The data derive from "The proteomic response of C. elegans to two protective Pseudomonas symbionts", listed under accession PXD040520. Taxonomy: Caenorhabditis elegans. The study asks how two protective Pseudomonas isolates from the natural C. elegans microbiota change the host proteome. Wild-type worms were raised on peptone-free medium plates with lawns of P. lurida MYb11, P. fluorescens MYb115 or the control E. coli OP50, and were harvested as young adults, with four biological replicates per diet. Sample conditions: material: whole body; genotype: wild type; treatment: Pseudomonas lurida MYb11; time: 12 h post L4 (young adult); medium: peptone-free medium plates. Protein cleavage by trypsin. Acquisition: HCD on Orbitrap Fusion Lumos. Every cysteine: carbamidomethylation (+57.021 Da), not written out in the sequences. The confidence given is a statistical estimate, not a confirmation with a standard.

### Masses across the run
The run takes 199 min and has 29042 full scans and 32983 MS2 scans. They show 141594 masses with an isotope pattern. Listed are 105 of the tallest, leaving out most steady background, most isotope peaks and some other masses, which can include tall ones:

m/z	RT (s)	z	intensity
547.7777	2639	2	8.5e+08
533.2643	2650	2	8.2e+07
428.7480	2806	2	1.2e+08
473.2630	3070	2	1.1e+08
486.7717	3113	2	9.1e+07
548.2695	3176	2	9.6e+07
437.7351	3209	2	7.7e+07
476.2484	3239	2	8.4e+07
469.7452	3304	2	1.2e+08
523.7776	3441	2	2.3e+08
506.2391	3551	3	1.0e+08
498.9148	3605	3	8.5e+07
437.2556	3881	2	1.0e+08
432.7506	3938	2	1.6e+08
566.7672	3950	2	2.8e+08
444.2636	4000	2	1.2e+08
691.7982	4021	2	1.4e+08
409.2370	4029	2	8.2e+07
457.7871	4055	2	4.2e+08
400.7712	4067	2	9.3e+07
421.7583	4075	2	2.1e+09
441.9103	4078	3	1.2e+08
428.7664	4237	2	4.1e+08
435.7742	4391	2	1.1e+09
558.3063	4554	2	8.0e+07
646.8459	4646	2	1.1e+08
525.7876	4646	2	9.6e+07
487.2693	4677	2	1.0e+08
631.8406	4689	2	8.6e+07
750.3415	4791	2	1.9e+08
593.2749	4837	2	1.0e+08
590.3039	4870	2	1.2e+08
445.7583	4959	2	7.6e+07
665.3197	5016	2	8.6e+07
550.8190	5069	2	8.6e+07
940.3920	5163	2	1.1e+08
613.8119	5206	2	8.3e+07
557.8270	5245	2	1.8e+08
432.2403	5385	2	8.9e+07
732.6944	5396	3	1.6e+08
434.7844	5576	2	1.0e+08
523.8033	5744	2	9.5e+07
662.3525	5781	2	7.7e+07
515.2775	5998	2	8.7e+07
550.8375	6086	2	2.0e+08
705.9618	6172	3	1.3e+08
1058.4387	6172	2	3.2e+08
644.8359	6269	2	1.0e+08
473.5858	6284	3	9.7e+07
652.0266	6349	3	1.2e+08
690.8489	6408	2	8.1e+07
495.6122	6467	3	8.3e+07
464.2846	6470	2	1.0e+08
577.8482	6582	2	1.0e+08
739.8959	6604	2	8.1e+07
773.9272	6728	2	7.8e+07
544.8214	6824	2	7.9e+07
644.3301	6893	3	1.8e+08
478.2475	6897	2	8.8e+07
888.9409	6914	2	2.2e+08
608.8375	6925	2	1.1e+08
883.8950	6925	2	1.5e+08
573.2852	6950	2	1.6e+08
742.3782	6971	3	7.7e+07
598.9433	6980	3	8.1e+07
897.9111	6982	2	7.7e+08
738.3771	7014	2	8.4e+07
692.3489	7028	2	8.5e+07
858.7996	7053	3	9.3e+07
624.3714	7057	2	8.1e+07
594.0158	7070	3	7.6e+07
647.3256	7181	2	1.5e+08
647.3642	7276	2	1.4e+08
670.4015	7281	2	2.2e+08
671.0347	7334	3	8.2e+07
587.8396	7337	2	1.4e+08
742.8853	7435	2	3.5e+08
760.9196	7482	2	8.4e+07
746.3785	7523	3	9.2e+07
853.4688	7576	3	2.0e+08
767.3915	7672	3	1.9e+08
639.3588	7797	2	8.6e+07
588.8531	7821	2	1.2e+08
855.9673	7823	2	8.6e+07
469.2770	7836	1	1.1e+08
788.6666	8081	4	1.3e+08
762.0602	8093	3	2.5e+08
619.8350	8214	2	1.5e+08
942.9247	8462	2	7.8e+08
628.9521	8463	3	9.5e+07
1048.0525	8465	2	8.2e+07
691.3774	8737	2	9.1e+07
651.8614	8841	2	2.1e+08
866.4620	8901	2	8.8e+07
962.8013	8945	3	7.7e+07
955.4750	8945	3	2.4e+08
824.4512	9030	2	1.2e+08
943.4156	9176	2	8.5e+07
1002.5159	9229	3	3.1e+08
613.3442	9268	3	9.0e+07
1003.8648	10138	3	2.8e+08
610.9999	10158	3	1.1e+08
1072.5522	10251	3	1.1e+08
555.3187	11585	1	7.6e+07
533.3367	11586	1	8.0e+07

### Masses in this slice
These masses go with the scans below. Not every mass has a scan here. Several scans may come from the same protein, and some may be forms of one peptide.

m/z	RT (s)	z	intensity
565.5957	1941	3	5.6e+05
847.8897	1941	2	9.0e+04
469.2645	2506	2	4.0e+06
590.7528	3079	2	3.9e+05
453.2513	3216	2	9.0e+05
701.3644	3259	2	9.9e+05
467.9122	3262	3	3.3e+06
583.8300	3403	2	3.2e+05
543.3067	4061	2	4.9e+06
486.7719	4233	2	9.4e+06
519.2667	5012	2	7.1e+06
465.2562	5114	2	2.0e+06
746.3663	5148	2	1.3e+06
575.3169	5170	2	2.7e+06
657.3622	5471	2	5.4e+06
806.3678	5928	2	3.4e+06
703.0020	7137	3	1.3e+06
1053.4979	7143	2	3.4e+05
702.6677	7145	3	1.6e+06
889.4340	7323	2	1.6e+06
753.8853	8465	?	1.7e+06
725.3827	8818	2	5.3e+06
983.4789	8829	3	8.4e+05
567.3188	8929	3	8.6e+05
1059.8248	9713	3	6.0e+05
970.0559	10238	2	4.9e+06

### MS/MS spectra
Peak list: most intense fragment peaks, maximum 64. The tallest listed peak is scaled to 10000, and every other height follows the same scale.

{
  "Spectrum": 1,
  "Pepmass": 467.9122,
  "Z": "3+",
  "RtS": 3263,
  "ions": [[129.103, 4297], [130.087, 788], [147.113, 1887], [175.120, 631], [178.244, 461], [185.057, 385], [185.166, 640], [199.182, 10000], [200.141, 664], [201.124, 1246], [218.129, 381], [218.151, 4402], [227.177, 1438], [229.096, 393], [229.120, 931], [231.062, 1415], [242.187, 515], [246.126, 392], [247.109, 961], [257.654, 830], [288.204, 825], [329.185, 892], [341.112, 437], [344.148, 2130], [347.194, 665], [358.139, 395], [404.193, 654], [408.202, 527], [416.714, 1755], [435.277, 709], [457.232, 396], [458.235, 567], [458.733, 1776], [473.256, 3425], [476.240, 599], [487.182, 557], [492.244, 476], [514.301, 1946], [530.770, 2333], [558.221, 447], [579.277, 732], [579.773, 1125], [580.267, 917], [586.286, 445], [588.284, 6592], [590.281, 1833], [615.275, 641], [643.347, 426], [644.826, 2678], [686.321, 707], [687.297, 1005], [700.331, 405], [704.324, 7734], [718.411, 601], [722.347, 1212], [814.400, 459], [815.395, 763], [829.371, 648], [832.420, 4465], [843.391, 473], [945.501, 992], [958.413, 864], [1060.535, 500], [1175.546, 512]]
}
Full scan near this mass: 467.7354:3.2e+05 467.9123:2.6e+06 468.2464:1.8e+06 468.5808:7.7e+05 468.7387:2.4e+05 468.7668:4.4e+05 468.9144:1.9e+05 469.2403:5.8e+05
Annotation: 199.182 is a2, 704.324 is y6, 588.284 is y10^2, 832.420 is y7, 218.151 is y2, 129.103 is y1-H2O, 473.256 is y8^2, 644.826 is y11^2, 530.770 is y9^2, 344.148 is internal IDD, 147.113 is y1, 590.281 is y5, 416.714 is y7^2, 227.177 is b2, 231.062 is internal DD, 201.124 is y2-NH3, 579.773 is y10-NH3^2, 687.297 is y6-NH3, 945.501 is y8, 229.120 is internal ID, 329.185 is y3-H2O, 130.087 is y1-NH3, 815.395 is y7-NH3, 579.277 is y10-H2O^2, 686.321 is y6-H2O, 347.194 is y3, 200.141 is y2-H2O, 476.240 is y4, 487.182 is internal NNEE, 408.202 is y7-NH3^2, 242.187 is internal LK, 1060.535 is y9, 457.232 is b4, 358.139 is internal NNE, 229.096 is internal NN
Interpretation: LIDDLKNNEEAK (very strong)
Protein: Intermediate filament protein ifc-2 (ifc-2, Q21067)

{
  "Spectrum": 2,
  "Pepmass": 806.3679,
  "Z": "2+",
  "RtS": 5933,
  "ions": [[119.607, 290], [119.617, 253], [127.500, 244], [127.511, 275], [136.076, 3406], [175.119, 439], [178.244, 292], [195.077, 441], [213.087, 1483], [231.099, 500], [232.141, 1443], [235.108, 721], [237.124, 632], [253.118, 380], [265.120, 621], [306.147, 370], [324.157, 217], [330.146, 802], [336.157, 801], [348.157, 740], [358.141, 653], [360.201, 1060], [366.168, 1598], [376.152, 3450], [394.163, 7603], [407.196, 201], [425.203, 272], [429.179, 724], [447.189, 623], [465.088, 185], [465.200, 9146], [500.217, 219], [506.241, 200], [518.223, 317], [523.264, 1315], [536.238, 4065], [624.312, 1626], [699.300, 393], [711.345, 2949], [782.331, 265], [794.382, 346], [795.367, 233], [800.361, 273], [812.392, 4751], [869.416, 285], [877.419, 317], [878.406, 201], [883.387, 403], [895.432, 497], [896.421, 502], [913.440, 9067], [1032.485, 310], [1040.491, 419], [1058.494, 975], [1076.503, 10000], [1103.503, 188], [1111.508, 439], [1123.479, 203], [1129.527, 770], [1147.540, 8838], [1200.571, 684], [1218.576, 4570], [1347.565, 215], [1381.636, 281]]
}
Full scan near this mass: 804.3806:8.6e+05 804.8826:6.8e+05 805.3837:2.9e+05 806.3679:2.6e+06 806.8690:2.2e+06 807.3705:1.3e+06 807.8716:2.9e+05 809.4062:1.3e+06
Annotation: 1076.503 is y9, 465.200 is b4, 913.440 is y8, 1147.540 is y10, 394.163 is b3, 812.392 is y7, 1218.576 is y11, 536.238 is b5, 376.152 is b3-H2O, 136.076 is immonium Y, 711.345 is y6, 624.312 is y5, 366.168 is a3, 213.087 is b2-H2O, 232.141 is y2, 523.264 is y4, 360.201 is y3, 1058.494 is y9-H2O, 336.157 is internal TYA, 1129.527 is y10-H2O, 235.108 is internal YA, 1200.571 is y11-H2O, 237.124 is internal TY-CO, 447.189 is b4-H2O, 265.120 is internal TY, 896.421 is y8-NH3, 231.099 is b2, 895.432 is y8-H2O, 175.119 is y1, 883.387 is b8-H2O, 699.300 is b6, 306.147 is internal YAA, 794.382 is y7-H2O, 518.223 is b5-H2O, 1381.636 is y12, 782.331 is b7-H2O, 795.367 is y7-NH3, 407.196 is internal TYAA, 506.241 is y4-NH3
Interpretation: [+42.0106]-STYAAYTTSTYQGR (very strong)
Protein: Intermediate filament protein ifc-2 (ifc-2, Q21067)

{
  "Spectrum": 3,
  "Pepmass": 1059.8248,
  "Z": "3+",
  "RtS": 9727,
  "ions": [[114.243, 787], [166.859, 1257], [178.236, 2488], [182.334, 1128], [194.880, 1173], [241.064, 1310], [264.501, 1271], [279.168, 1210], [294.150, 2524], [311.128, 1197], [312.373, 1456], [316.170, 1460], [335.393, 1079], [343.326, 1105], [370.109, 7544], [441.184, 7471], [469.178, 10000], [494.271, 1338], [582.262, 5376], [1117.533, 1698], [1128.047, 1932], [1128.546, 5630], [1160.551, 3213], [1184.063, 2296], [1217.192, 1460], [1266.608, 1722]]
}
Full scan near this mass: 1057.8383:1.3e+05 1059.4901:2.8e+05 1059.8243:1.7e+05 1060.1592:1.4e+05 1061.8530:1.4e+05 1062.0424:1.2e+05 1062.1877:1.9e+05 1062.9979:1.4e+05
Annotation: no assignments
Interpretation: unidentified

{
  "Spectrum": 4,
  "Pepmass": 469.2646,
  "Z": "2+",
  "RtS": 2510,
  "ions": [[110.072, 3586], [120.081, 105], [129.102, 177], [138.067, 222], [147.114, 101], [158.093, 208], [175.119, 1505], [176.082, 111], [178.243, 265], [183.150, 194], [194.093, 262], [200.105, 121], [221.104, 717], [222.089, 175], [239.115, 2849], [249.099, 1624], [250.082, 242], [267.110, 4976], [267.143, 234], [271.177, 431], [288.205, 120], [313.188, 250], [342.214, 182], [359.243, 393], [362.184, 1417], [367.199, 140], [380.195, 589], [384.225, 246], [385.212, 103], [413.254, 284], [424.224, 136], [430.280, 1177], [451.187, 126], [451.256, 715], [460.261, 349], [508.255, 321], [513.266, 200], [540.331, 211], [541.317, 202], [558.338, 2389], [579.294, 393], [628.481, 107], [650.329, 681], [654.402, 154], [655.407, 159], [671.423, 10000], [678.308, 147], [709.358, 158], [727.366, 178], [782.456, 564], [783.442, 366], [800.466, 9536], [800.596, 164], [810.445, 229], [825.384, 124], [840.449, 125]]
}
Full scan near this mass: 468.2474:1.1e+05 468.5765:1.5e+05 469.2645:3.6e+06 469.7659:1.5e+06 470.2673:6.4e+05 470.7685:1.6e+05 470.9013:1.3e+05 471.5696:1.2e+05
Annotation: 671.423 is y6, 800.466 is y7, 267.110 is b2, 110.072 is immonium H, 239.115 is a2, 558.338 is y5, 249.099 is b2-H2O, 175.119 is y1, 362.184 is b3-H2O, 430.280 is y4, 650.329 is b6, 380.195 is b3, 782.456 is y7-H2O, 271.177 is y2-NH3, 359.243 is y3, 579.294 is b5, 783.442 is y7-NH3, 460.261 is precursor-H2O^2, 508.255 is b4, 413.254 is y4-NH3, 313.188 is internal LQA, 384.225 is internal LQAA, 158.093 is y1-NH3, 541.317 is y5-NH3, 342.214 is y3-NH3, 654.402 is y6-NH3, 200.105 is internal QA, 288.205 is y2
Interpretation: HELQAAIR (very strong)
Protein: Intermediate filament protein ifc-2 (ifc-2, Q21067)

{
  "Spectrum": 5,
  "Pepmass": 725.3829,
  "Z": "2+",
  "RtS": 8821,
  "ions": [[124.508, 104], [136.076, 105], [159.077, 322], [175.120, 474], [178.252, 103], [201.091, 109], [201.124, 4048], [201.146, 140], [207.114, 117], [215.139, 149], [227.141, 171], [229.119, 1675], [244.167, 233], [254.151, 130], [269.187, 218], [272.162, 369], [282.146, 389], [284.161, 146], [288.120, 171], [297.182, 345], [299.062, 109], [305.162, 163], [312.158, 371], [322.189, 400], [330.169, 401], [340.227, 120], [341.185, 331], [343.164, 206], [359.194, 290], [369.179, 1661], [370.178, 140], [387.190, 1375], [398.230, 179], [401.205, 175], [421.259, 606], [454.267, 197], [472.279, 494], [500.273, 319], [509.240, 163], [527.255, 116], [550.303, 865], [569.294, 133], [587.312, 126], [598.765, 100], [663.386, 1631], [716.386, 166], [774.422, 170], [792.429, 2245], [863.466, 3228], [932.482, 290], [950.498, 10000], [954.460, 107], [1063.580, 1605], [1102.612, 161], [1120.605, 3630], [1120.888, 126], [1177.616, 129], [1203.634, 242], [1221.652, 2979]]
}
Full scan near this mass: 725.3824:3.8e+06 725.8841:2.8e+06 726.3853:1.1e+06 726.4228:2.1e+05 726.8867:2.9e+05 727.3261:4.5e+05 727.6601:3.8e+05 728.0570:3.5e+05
Annotation: 950.498 is y8, 201.124 is a2, 1120.605 is y10, 863.466 is y7, 1221.652 is y11, 792.429 is y6, 229.119 is b2, 369.179 is b4-H2O, 663.386 is y5, 1063.580 is y9, 387.190 is b4, 550.303 is y4, 421.259 is y3, 472.279 is a5, 175.120 is y1, 330.169 is b3, 322.189 is y2, 312.158 is b3-H2O, 272.162 is internal ITG, 159.077 is internal TG, 500.273 is b5, 359.194 is a4, 932.482 is y8-H2O, 1203.634 is y11-H2O, 401.205 is internal LSAE, 288.120 is internal SAE, 774.422 is y6-H2O, 716.386 is precursor-H2O^2, 305.162 is y2-NH3, 215.139 is internal IT, 569.294 is b6-H2O, 254.151 is internal ITG-H2O, 587.312 is b6
Interpretation: DITGLSAEIEVFR (very strong)
Protein: Intermediate filament protein ifc-2 (ifc-2, Q21067)

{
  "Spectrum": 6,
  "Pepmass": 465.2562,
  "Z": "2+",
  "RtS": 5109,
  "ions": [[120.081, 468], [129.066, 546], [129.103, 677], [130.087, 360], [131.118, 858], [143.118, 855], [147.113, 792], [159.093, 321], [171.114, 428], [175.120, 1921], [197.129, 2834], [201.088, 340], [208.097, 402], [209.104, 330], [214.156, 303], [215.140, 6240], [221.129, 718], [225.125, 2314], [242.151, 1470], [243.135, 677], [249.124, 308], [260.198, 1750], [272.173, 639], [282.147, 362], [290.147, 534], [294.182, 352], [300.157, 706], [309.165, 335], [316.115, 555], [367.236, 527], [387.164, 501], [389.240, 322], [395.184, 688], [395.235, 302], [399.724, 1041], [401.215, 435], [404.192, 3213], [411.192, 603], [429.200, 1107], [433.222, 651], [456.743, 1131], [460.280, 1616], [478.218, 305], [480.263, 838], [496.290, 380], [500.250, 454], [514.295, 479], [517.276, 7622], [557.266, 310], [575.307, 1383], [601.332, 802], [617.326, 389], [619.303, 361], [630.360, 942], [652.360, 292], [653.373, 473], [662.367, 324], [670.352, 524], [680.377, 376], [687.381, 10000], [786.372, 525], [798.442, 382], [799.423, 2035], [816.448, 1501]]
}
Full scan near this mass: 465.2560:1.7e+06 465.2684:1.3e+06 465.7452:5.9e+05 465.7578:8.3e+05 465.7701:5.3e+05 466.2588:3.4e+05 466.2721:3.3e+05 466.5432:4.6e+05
Annotation: 687.381 is y6, 517.276 is y4, 215.140 is a2, 404.192 is y3, 225.125 is b2-H2O, 175.120 is y1, 456.743 is precursor-NH3^2, 630.360 is y5, 143.118 is internal IG-CO, 300.157 is b3, 243.135 is b2, 290.147 is y2, 670.352 is y6-NH3, 387.164 is y3-NH3, 500.250 is y4-NH3, 171.114 is internal IG, 282.147 is b3-H2O, 395.235 is b4-H2O
Interpretation: EIGLLNDR (very strong)
Protein: Intermediate filament protein ifc-2 (ifc-2, Q21067) (or a close relative)
Likely interfering peptide: IQLDAELK (2+), giving 147.113 is y1, 242.151 is b2, 260.198 is y2, 389.240 is y3, 460.280 is y4, 575.307 is y5, 816.448 is y7

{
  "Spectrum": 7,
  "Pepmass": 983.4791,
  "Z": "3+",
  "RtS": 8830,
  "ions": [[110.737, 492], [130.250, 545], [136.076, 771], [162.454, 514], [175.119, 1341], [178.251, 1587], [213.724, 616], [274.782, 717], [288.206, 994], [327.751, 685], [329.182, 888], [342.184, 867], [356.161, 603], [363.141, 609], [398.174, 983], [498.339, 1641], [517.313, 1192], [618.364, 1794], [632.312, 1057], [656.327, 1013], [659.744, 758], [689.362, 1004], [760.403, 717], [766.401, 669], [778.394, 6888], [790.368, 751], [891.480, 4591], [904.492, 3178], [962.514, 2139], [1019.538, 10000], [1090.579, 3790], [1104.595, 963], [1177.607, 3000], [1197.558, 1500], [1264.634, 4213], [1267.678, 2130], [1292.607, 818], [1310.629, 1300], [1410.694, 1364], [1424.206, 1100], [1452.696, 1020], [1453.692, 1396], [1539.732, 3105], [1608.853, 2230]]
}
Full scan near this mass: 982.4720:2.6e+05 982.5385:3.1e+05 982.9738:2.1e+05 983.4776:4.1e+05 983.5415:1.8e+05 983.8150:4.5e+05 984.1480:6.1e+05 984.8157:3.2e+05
Annotation: 1019.538 is y9, 778.394 is y6, 891.480 is y7, 1264.634 is y12, 1090.579 is y10, 1539.732 is y15, 1177.607 is y11, 962.514 is y8, 618.364 is y5, 1197.558 is b13, 1453.692 is y14 iso1, 175.119 is y1, 1310.629 is b14, 517.313 is y4, 632.312 is b7-H2O, 1452.696 is y14, 288.206 is y2, 329.182 is b4, 1292.607 is b14-H2O, 136.076 is immonium Y, 790.368 is b9-H2O
Interpretation: GLASGTYASGFGQLVSGMSSAGAICTTQIR (very strong)
Protein: Intermediate filament protein ifc-2 (ifc-2, Q21067)

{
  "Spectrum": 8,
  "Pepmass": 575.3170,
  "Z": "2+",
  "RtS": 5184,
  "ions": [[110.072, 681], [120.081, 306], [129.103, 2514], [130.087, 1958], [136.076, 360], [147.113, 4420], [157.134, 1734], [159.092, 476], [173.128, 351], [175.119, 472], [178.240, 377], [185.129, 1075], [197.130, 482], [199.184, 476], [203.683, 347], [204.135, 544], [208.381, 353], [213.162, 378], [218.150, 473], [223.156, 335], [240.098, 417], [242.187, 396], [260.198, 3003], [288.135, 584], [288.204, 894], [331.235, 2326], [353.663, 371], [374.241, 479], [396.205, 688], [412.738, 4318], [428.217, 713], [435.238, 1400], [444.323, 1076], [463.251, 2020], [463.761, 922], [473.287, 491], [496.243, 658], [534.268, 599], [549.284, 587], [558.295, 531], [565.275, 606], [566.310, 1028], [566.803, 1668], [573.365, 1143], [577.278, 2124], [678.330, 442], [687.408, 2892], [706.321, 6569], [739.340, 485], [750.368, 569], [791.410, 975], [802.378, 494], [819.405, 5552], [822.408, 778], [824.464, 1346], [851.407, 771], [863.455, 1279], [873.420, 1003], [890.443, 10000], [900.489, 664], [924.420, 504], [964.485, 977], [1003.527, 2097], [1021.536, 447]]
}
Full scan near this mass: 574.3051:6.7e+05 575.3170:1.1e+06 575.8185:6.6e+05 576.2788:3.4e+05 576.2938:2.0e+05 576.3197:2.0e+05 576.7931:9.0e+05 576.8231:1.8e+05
Annotation: 890.443 is b8, 706.321 is b6, 819.405 is b7, 147.113 is y1, 412.738 is y7^2, 260.198 is y2, 687.408 is y6, 129.103 is y1-H2O, 331.235 is y3, 577.278 is b5, 1003.527 is b9, 130.087 is y1-NH3, 157.134 is internal IA-CO, 566.803 is precursor-NH3^2, 824.464 is y7, 573.365 is y5, 444.323 is y4, 185.129 is internal IA, 566.310 is precursor-H2O^2, 873.420 is b8-NH3, 791.410 is a7, 428.217 is internal NEIA, 110.072 is immonium H, 549.284 is a5, 802.378 is b7-NH3, 197.130 is a2, 678.330 is a6, 242.187 is y2-H2O, 353.663 is b6^2
Interpretation: [-17.0265]-QLTHNEIALK (very strong)
Protein: Intermediate filament protein ifc-2 (ifc-2, Q21067)

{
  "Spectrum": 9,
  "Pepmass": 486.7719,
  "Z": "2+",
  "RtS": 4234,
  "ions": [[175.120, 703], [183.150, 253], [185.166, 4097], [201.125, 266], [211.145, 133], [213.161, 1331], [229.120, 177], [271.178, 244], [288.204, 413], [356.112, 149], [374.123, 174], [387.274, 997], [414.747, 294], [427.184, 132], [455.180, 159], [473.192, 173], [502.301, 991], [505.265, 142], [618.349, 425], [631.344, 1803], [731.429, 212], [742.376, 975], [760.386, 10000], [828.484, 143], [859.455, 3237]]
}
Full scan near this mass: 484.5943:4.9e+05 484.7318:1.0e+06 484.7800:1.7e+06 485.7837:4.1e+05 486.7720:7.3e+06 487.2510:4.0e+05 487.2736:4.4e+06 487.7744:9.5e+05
Annotation: 760.386 is y6, 185.166 is a2, 859.455 is y7, 631.344 is y5, 213.161 is b2, 387.274 is y3, 502.301 is y4, 742.376 is y6-H2O, 175.120 is y1, 288.204 is y2, 201.125 is internal VE-CO, 271.178 is y2-NH3, 229.120 is internal VE, 374.123 is internal EED, 473.192 is internal VEED, 356.112 is internal EED-H2O
Interpretation: IVEEDVLR (weak); alternatively IVEEDVIR (weak)
Protein: Intermediate filament protein ifc-2 (ifc-2, Q21067) (or a close relative)

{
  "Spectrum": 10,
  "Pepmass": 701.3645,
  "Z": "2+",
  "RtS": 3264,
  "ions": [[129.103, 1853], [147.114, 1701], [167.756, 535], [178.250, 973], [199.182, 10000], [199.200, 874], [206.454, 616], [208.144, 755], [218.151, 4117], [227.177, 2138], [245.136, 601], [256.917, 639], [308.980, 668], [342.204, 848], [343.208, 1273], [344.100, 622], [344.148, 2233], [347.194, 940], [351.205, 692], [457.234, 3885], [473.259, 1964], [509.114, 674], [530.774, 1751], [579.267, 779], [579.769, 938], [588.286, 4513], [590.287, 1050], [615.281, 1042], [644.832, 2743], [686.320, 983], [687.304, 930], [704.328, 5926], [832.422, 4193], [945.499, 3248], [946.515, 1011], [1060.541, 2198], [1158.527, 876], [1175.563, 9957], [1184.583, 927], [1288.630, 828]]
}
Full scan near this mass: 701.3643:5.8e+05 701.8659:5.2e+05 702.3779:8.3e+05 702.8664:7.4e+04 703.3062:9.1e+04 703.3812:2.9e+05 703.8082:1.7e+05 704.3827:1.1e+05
The same neutral mass as scan 1, at another charge and at about the same time. Recurring here: scan 1's y6, y7, y8, y8^2, y9, y9^2, y10^2 and y11^2.
Annotation: 199.182 is a2, 1175.563 is y10, 704.328 is y6, 588.286 is y10^2, 832.422 is y7, 218.151 is y2, 457.234 is b4, 945.499 is y8, 644.832 is y11^2, 344.148 is y6-NH3^2, 1060.541 is y9, 227.177 is b2, 473.259 is y8^2, 129.103 is y1-H2O, 530.774 is y9^2, 147.114 is y1, 590.287 is y5, 686.320 is y6-H2O, 347.194 is y3, 579.769 is y10-NH3^2, 687.304 is y6-NH3, 1184.583 is b10, 1158.527 is y10-NH3, 342.204 is b3, 1288.630 is y11, 579.267 is y10-H2O^2
Interpretation: LIDDLKNNEEAK (very strong)
Protein: Intermediate filament protein ifc-2 (ifc-2, Q21067)

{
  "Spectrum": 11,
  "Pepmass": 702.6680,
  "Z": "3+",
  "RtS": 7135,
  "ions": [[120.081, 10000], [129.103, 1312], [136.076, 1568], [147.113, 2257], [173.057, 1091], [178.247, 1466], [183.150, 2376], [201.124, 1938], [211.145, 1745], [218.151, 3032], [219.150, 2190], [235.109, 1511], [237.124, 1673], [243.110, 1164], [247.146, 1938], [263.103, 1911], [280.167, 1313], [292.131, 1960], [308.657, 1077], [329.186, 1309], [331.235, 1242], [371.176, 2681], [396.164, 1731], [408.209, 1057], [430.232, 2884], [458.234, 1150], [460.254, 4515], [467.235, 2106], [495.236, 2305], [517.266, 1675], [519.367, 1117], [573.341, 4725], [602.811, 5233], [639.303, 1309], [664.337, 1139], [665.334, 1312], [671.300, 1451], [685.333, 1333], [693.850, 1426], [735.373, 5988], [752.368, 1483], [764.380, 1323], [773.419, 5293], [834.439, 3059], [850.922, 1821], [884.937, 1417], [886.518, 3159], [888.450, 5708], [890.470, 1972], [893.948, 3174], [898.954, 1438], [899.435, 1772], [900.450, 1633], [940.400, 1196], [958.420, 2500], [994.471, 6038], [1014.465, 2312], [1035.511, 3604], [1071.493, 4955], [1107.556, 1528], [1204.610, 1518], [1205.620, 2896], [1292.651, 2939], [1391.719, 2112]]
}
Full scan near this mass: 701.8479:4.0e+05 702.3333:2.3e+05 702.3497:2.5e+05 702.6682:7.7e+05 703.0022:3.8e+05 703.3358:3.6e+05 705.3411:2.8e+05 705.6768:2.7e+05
Annotation: 120.081 is immonium F, 888.450 is y8, 773.419 is y7, 1071.493 is b12, 573.341 is y5, 460.254 is y4, 1035.511 is y9, 893.948 is y18^2, 218.151 is y2, 1292.651 is y12, 1205.620 is y11, 958.420 is b11, 147.113 is y1, 1391.719 is y13, 292.131 is a3, 201.124 is y2-NH3, 263.103 is internal FD, 235.109 is internal FS, 884.937 is y18-H2O^2, 129.103 is y1-H2O, 329.186 is y3-NH3, 940.400 is b11-H2O, 243.110 is internal NQ, 173.057 is b2
Interpretation: N[+0.9840]GFSGGGHVSGLFDAEINQAK (strong)
Protein: Intermediate filament protein ifc-2 (ifc-2, Q21067)

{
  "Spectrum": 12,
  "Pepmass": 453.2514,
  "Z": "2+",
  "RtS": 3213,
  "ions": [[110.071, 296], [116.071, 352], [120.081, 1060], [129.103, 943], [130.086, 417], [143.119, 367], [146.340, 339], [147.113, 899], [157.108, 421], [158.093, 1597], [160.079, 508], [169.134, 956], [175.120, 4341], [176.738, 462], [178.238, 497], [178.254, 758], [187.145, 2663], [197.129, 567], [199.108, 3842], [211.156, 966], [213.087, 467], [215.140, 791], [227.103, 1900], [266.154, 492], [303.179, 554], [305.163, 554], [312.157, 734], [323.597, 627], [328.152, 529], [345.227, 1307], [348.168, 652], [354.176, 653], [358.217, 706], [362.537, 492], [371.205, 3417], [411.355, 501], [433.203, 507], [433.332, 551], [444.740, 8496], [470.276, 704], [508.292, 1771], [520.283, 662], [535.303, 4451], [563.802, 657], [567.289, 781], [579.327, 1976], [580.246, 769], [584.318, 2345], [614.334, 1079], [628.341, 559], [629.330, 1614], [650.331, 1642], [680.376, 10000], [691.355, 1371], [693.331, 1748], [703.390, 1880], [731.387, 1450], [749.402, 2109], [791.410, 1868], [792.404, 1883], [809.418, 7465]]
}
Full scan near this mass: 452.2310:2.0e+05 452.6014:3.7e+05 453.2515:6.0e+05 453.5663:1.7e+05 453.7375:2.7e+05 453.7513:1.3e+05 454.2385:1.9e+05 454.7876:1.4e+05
Annotation: 444.740 is precursor-NH3^2, 535.303 is y5, 175.120 is y1, 371.205 is b3, 584.318 is b6, 749.402 is y7, 703.390 is a7, 650.331 is y6, 158.093 is y1-NH3, 731.387 is b7, 120.081 is immonium F, 567.289 is b6-NH3, 470.276 is b4, 354.176 is b3-NH3, 305.163 is y2-NH3, 157.108 is y1-H2O
Interpretation: RVDVGGFR (very strong)
Protein: Intermediate filament protein ifc-2 (ifc-2, Q21067)

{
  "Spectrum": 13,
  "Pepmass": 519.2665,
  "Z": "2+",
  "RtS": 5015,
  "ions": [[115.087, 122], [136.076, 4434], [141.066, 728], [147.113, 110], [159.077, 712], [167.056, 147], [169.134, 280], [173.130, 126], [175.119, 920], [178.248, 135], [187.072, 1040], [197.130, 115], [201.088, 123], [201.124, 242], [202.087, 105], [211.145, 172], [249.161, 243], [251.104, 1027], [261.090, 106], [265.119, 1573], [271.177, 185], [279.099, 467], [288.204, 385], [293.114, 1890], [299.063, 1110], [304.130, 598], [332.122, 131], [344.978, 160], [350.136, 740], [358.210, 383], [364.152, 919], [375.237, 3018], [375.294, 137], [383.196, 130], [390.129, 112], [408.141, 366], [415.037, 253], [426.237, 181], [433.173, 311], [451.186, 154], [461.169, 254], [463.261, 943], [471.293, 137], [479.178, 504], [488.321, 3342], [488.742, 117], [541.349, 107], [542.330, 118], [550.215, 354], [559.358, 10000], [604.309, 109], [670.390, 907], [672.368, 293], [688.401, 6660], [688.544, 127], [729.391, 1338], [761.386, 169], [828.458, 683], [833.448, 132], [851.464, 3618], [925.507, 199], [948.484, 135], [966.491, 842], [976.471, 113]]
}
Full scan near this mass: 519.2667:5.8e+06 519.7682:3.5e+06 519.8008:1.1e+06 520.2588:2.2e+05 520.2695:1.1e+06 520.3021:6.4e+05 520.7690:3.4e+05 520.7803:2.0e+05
Annotation: 559.358 is y5, 688.401 is y6, 136.076 is immonium Y, 851.464 is y7, 488.321 is y4, 375.237 is y3, 293.114 is internal YE, 265.119 is internal YE-CO, 187.072 is b2, 251.104 is internal DY-CO, 175.119 is y1, 364.152 is internal YEA, 670.390 is y6-H2O, 966.491 is y8, 350.136 is b3, 159.077 is a2, 479.178 is b4, 279.099 is internal DY, 288.204 is y2, 358.210 is y3-NH3, 408.141 is internal DYE, 550.215 is b5, 461.169 is b4-H2O, 201.124 is internal IS, 271.177 is y2-NH3, 426.237 is y7^2, 451.186 is a4, 471.293 is y4-NH3, 948.484 is y8-H2O, 833.448 is y7-H2O, 332.122 is b3-H2O, 173.130 is internal IS-CO, 201.088 is internal EA, 542.330 is y5-NH3, 390.129 is internal DYE-H2O, 541.349 is y5-H2O
Interpretation: ADYEAISIR (very strong)
Protein: Intermediate filament protein ifc-2 (ifc-2, Q21067)
Likely interfering peptide: IPVGPETLGR (2+), giving 211.145 is b2, 672.368 is y6, 729.391 is y7, 828.458 is y8, 925.507 is y9

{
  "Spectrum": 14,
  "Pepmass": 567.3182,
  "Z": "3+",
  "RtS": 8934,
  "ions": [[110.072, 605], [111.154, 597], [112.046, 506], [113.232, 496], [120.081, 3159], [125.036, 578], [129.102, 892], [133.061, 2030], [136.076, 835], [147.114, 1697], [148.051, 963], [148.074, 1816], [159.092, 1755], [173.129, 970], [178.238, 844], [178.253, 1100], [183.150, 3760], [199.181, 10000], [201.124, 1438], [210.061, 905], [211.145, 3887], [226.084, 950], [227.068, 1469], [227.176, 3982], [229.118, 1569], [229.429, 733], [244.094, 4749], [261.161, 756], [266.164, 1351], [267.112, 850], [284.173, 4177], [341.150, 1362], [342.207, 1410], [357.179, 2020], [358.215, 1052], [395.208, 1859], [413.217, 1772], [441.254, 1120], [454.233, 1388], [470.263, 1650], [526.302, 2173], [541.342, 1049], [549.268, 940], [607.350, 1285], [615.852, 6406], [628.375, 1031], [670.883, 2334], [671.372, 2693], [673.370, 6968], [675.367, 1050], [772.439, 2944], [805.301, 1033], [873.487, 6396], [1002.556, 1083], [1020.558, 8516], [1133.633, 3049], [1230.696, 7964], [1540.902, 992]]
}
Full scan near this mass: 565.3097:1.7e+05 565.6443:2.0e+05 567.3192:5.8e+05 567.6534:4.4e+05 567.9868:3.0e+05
Annotation: 199.181 is a2, 1020.558 is y8, 1230.696 is y10, 673.370 is y5, 615.852 is y10^2, 873.487 is y7, 244.094 is internal DQ, 284.173 is y2, 227.176 is b2, 211.145 is internal PL, 183.150 is internal PL-CO, 120.081 is immonium F, 1133.633 is y9, 772.439 is y6, 671.372 is y11-NH3^2, 526.302 is y4, 357.179 is internal LDQ, 395.208 is y3-H2O, 413.217 is y3, 147.114 is y1, 470.263 is b4, 229.118 is internal LD, 201.124 is internal TV, 342.207 is b3, 454.233 is internal LDQP, 341.150 is internal DQP, 266.164 is y2-H2O, 1002.556 is y8-H2O, 358.215 is internal PLF, 173.129 is internal TV-CO, 129.102 is y1-H2O, 267.112 is internal EH, 261.161 is internal LF, 110.072 is immonium H
Interpretation: ILDQPLFTVFLEHK (very strong)
Protein: Peptidase A1 domain-containing protein (asp-12, O01531)

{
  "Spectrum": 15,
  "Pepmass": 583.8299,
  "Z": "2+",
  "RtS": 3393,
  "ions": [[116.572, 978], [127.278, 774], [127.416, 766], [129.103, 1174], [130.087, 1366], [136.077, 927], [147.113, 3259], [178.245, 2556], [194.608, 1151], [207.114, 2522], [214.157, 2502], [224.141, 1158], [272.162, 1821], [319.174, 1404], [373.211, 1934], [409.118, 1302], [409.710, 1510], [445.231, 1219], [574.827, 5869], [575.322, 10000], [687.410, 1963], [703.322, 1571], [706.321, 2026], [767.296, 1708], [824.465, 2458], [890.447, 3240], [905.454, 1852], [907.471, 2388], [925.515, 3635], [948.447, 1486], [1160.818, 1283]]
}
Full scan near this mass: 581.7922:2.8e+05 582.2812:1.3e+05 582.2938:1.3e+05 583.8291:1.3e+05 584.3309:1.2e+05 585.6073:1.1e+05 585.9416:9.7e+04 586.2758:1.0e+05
Against scan 8, this peptide measures about 17.03 Da heavier. Shared peaks include that scan's y1, y6 and y7. Shifted by that mass: scan 8's b8 to 907.471.
Annotation: 575.322 is precursor-NH3^2, 574.827 is precursor-H2O^2, 925.515 is y8, 147.113 is y1, 890.447 is b8-NH3, 214.157 is a2, 824.465 is y7, 907.471 is b8, 706.321 is b6-NH3, 687.410 is y6, 409.710 is b7-H2O^2, 130.087 is y1-NH3, 445.231 is b8-H2O^2, 129.103 is y1-H2O, 224.141 is b2-H2O
Interpretation: QLTHNEIALK (very strong)
Protein: Intermediate filament protein ifc-2 (ifc-2, Q21067)

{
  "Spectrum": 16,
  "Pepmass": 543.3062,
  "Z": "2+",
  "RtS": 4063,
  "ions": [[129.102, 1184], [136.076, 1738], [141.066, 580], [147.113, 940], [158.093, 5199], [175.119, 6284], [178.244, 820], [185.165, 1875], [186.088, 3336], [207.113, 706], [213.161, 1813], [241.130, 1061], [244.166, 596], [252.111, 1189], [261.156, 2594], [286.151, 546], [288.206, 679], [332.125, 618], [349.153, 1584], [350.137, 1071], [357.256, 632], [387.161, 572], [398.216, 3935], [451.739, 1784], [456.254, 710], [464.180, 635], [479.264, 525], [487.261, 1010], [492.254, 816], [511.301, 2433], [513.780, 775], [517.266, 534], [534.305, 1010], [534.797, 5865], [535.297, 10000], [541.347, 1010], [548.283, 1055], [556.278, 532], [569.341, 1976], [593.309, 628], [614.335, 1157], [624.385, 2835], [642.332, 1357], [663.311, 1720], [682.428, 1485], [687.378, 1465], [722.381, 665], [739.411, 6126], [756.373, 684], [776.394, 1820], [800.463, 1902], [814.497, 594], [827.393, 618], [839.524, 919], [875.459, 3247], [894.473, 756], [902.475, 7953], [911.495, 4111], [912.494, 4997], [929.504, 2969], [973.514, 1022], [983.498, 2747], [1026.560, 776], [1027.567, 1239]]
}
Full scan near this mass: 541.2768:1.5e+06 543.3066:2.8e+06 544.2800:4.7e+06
Against scan 6, this peptide measures about 156.10 Da heavier. Shared peaks include that scan's y1 and y6. Moved by the same mass: that scan's b3 to 456.254 (b4 here).
Annotation: 175.119 is y1, 534.797 is precursor-NH3^2, 158.093 is y1-NH3, 911.495 is b8, 929.504 is y8, 569.341 is b5, 800.463 is y7, 682.428 is b6, 687.378 is y6, 534.305 is precursor-H2O^2, 541.347 is a5, 894.473 is b8-NH3, 456.254 is b4, 387.161 is y3-NH3, 286.151 is b2
Interpretation: REIGLLNDR (very strong)
Protein: Intermediate filament protein ifc-2 (ifc-2, Q21067) (or a close relative)

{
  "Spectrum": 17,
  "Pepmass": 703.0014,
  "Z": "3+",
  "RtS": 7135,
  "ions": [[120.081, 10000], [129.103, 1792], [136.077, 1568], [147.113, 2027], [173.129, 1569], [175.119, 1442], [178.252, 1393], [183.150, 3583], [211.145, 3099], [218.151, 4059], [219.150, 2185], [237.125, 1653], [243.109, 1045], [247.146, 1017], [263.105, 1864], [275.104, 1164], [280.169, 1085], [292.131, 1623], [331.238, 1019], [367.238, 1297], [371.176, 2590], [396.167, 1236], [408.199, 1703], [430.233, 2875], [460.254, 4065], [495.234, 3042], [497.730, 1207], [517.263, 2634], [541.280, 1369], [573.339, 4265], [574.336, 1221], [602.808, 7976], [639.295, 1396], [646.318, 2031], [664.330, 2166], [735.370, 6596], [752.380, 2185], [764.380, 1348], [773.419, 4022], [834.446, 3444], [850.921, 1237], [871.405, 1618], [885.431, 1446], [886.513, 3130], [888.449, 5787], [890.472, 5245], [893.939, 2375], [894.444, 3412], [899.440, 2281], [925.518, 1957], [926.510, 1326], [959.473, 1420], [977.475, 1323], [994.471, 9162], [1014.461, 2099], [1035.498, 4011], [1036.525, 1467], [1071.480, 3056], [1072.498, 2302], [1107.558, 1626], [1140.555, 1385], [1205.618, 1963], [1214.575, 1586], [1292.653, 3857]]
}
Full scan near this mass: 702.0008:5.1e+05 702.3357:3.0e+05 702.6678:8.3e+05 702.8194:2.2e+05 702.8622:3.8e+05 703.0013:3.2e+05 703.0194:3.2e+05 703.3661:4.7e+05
Annotation: 120.081 is immonium F, 888.449 is y8, 573.339 is y5, 460.254 is y4, 218.151 is y2, 773.419 is y7, 1035.498 is y9, 1292.653 is y12, 894.444 is y18^2 iso1, 1071.480 is b12, 893.939 is y18^2, 664.330 is y20^3, 147.113 is y1, 1205.618 is y11, 129.103 is y1-H2O, 292.131 is a3, 871.405 is y8-NH3, 885.431 is y18-NH3^2
Interpretation: N[+0.9840]GFSGGGHVSGLFDAEINQAK via the M+1 peak (strong)
Protein: Intermediate filament protein ifc-2 (ifc-2, Q21067)

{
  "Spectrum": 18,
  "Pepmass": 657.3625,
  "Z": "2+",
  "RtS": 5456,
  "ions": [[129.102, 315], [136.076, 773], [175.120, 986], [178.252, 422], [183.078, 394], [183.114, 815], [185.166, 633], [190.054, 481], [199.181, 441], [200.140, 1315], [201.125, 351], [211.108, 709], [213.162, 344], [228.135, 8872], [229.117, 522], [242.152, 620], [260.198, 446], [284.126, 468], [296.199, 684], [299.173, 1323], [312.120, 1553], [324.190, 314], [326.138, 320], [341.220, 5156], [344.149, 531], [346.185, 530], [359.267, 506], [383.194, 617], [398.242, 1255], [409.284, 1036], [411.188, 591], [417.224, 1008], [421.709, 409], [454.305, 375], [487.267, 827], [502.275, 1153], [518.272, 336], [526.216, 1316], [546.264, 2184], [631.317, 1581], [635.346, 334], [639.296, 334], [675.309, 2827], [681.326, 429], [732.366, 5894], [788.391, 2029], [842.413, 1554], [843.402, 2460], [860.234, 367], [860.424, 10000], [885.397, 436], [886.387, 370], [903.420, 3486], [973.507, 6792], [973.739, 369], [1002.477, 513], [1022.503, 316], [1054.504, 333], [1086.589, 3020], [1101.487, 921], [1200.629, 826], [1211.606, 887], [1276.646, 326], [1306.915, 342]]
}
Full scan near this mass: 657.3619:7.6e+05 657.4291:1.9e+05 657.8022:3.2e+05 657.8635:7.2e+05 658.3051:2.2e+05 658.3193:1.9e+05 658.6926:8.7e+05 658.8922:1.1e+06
Annotation: 860.424 is y7, 228.135 is b2, 973.507 is y8, 732.366 is y6, 341.220 is b3, 1086.589 is y9, 843.402 is y7-NH3, 631.317 is y5, 842.413 is y7-H2O, 200.140 is a2, 502.275 is y4, 175.120 is y1, 1200.629 is y10, 211.108 is b2-NH3, 242.152 is internal LQ, 421.709 is y7-H2O^2, 454.305 is b4, 324.190 is b3-NH3
Interpretation: INLLQTENNVR (very strong)
Protein: Intermediate filament protein ifc-2 (ifc-2, Q21067)

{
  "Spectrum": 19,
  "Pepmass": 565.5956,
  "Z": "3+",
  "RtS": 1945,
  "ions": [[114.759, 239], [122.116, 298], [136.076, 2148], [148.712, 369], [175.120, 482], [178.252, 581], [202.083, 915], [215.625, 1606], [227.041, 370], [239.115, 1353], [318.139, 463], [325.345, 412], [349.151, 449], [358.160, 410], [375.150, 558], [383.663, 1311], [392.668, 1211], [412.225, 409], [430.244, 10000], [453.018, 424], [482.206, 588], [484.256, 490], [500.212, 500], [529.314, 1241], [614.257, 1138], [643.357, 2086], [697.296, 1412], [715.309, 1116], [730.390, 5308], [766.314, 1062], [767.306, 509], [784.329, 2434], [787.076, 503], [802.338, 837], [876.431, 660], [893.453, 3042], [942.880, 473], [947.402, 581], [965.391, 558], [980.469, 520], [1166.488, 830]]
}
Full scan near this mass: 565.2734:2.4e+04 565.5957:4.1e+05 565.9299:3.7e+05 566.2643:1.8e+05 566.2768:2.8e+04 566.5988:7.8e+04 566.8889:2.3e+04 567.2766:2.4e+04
Annotation: 430.244 is y4, 730.390 is y7, 893.453 is y8, 784.329 is b8-H2O, 136.076 is immonium Y, 643.357 is y6, 215.625 is y4^2, 697.296 is b7-H2O, 239.115 is b2, 529.314 is y5, 392.668 is b8-H2O^2, 614.257 is b6, 715.309 is b7, 202.083 is internal SN, 802.338 is b8, 1166.488 is b11, 876.431 is y8-NH3, 482.206 is b5-H2O, 500.212 is b5, 175.120 is y1, 349.151 is b7-H2O^2, 358.160 is b7^2
Interpretation: THSSSNTSYSNVPASR (very strong)
Protein: Intermediate filament protein ifc-2 (ifc-2, Q21067)

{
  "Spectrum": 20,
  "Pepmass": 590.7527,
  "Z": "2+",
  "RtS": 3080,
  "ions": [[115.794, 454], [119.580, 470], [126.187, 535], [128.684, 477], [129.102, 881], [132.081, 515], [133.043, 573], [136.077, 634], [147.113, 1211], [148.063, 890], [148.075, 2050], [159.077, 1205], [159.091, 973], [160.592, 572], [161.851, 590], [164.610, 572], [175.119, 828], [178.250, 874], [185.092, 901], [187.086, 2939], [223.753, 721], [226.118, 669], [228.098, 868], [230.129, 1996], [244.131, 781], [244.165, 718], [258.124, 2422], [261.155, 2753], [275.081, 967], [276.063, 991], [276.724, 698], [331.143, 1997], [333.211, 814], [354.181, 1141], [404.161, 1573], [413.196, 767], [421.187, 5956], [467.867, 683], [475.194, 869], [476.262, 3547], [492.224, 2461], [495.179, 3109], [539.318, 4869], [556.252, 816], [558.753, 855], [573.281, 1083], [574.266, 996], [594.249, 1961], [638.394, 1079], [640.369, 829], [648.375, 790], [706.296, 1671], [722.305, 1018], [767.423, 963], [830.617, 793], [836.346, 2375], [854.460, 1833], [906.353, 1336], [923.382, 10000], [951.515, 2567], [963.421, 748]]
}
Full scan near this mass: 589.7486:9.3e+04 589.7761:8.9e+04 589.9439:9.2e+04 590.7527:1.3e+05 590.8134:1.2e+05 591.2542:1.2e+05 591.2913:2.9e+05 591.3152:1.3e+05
Annotation: 923.382 is y7, 495.179 is y3, 258.124 is b2, 836.346 is y6, 230.129 is a2, 594.249 is y4, 906.353 is y7-NH3, 722.305 is y5, 159.091 is immonium W, 175.119 is y1, 133.043 is immonium C(cam)
Interpretation: AWSNQVCCR (very strong)
Protein: Host cell factor homolog hcf-1 (hcf-1, G5EC23)

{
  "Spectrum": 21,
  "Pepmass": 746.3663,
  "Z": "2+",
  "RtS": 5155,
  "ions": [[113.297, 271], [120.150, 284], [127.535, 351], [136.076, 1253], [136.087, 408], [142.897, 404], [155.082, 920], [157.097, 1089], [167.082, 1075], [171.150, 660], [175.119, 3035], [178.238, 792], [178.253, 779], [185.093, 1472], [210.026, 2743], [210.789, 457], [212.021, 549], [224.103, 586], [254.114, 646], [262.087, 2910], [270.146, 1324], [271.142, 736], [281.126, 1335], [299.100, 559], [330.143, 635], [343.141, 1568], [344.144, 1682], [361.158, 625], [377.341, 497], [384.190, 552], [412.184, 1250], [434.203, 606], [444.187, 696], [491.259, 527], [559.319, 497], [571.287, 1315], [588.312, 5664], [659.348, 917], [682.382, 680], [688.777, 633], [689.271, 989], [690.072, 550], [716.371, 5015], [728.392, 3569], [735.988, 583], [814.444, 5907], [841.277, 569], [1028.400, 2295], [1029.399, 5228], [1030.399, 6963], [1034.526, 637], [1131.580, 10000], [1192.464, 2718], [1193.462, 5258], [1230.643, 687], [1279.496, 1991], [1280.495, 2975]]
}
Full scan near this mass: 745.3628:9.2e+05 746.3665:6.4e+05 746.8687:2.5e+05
Annotation: 1131.580 is y11, 814.444 is y8, 175.119 is y1, 262.087 is b2, 343.141 is b3-H2O, 136.076 is immonium Y, 1230.643 is y12, 1034.526 is y10, 361.158 is b3, 559.319 is y5
Interpretation: TCVPGYPSAPSSIR (strong)
Protein: Host cell factor homolog hcf-1 (hcf-1, G5EC23)

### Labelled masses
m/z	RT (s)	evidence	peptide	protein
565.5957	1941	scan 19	THSSSNTSYSNVPASR	ifc-2
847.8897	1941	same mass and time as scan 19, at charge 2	THSSSNTSYSNVPASR	ifc-2
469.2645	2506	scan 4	HELQAAIR	ifc-2
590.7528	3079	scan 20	AWSNQVCCR	hcf-1
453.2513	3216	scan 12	RVDVGGFR	ifc-2
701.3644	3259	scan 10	LIDDLKNNEEAK	ifc-2
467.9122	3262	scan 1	LIDDLKNNEEAK	ifc-2
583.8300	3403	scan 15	QLTHNEIALK	ifc-2
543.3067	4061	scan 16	REIGLLNDR	ifc-2 (or a close relative)
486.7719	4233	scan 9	IVEEDVLR (I or L uncertain)	ifc-2 (or a close relative)
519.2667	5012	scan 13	ADYEAISIR	ifc-2
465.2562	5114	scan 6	EIGLLNDR	ifc-2 (or a close relative)
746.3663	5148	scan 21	TCVPGYPSAPSSIR	hcf-1
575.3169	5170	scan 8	[-17.0265]-QLTHNEIALK	ifc-2
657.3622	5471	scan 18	INLLQTENNVR	ifc-2
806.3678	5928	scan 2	[+42.0106]-STYAAYTTSTYQGR	ifc-2
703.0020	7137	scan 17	N[+0.9840]GFSGGGHVSGLFDAEINQAK via the M+1 peak	ifc-2
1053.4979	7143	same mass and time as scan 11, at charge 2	N[+0.9840]GFSGGGHVSGLFDAEINQAK	ifc-2
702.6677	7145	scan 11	N[+0.9840]GFSGGGHVSGLFDAEINQAK	ifc-2
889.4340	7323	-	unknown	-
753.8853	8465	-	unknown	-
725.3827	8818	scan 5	DITGLSAEIEVFR	ifc-2
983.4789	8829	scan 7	GLASGTYASGFGQLVSGMSSAGAICTTQIR	ifc-2
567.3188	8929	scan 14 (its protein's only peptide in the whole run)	ILDQPLFTVFLEHK	asp-12 (rests on one peptide)
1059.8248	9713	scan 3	unknown	-
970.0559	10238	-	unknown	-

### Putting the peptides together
- Scans 1, 2, 4, 5, 6, 7, 8, 9, 10, 11, 12, 13, 15, 16, 17, 18 and 19: 14 peptides of Intermediate filament protein ifc-2 (ifc-2, Q21067). These scans cover residues 2-45, 53-61, 88-108, 124-136, 176-183, 200-209, 223-233, 255-262, 266-274, 333-344, 430-445 and 541-548 of its 622 residues. 3 of the peptides could also come from a close relative.
- Scans 20 and 21: 2 peptides of Host cell factor homolog hcf-1 (hcf-1, G5EC23). These scans cover residues 361-369 and 635-648 of its 782 residues.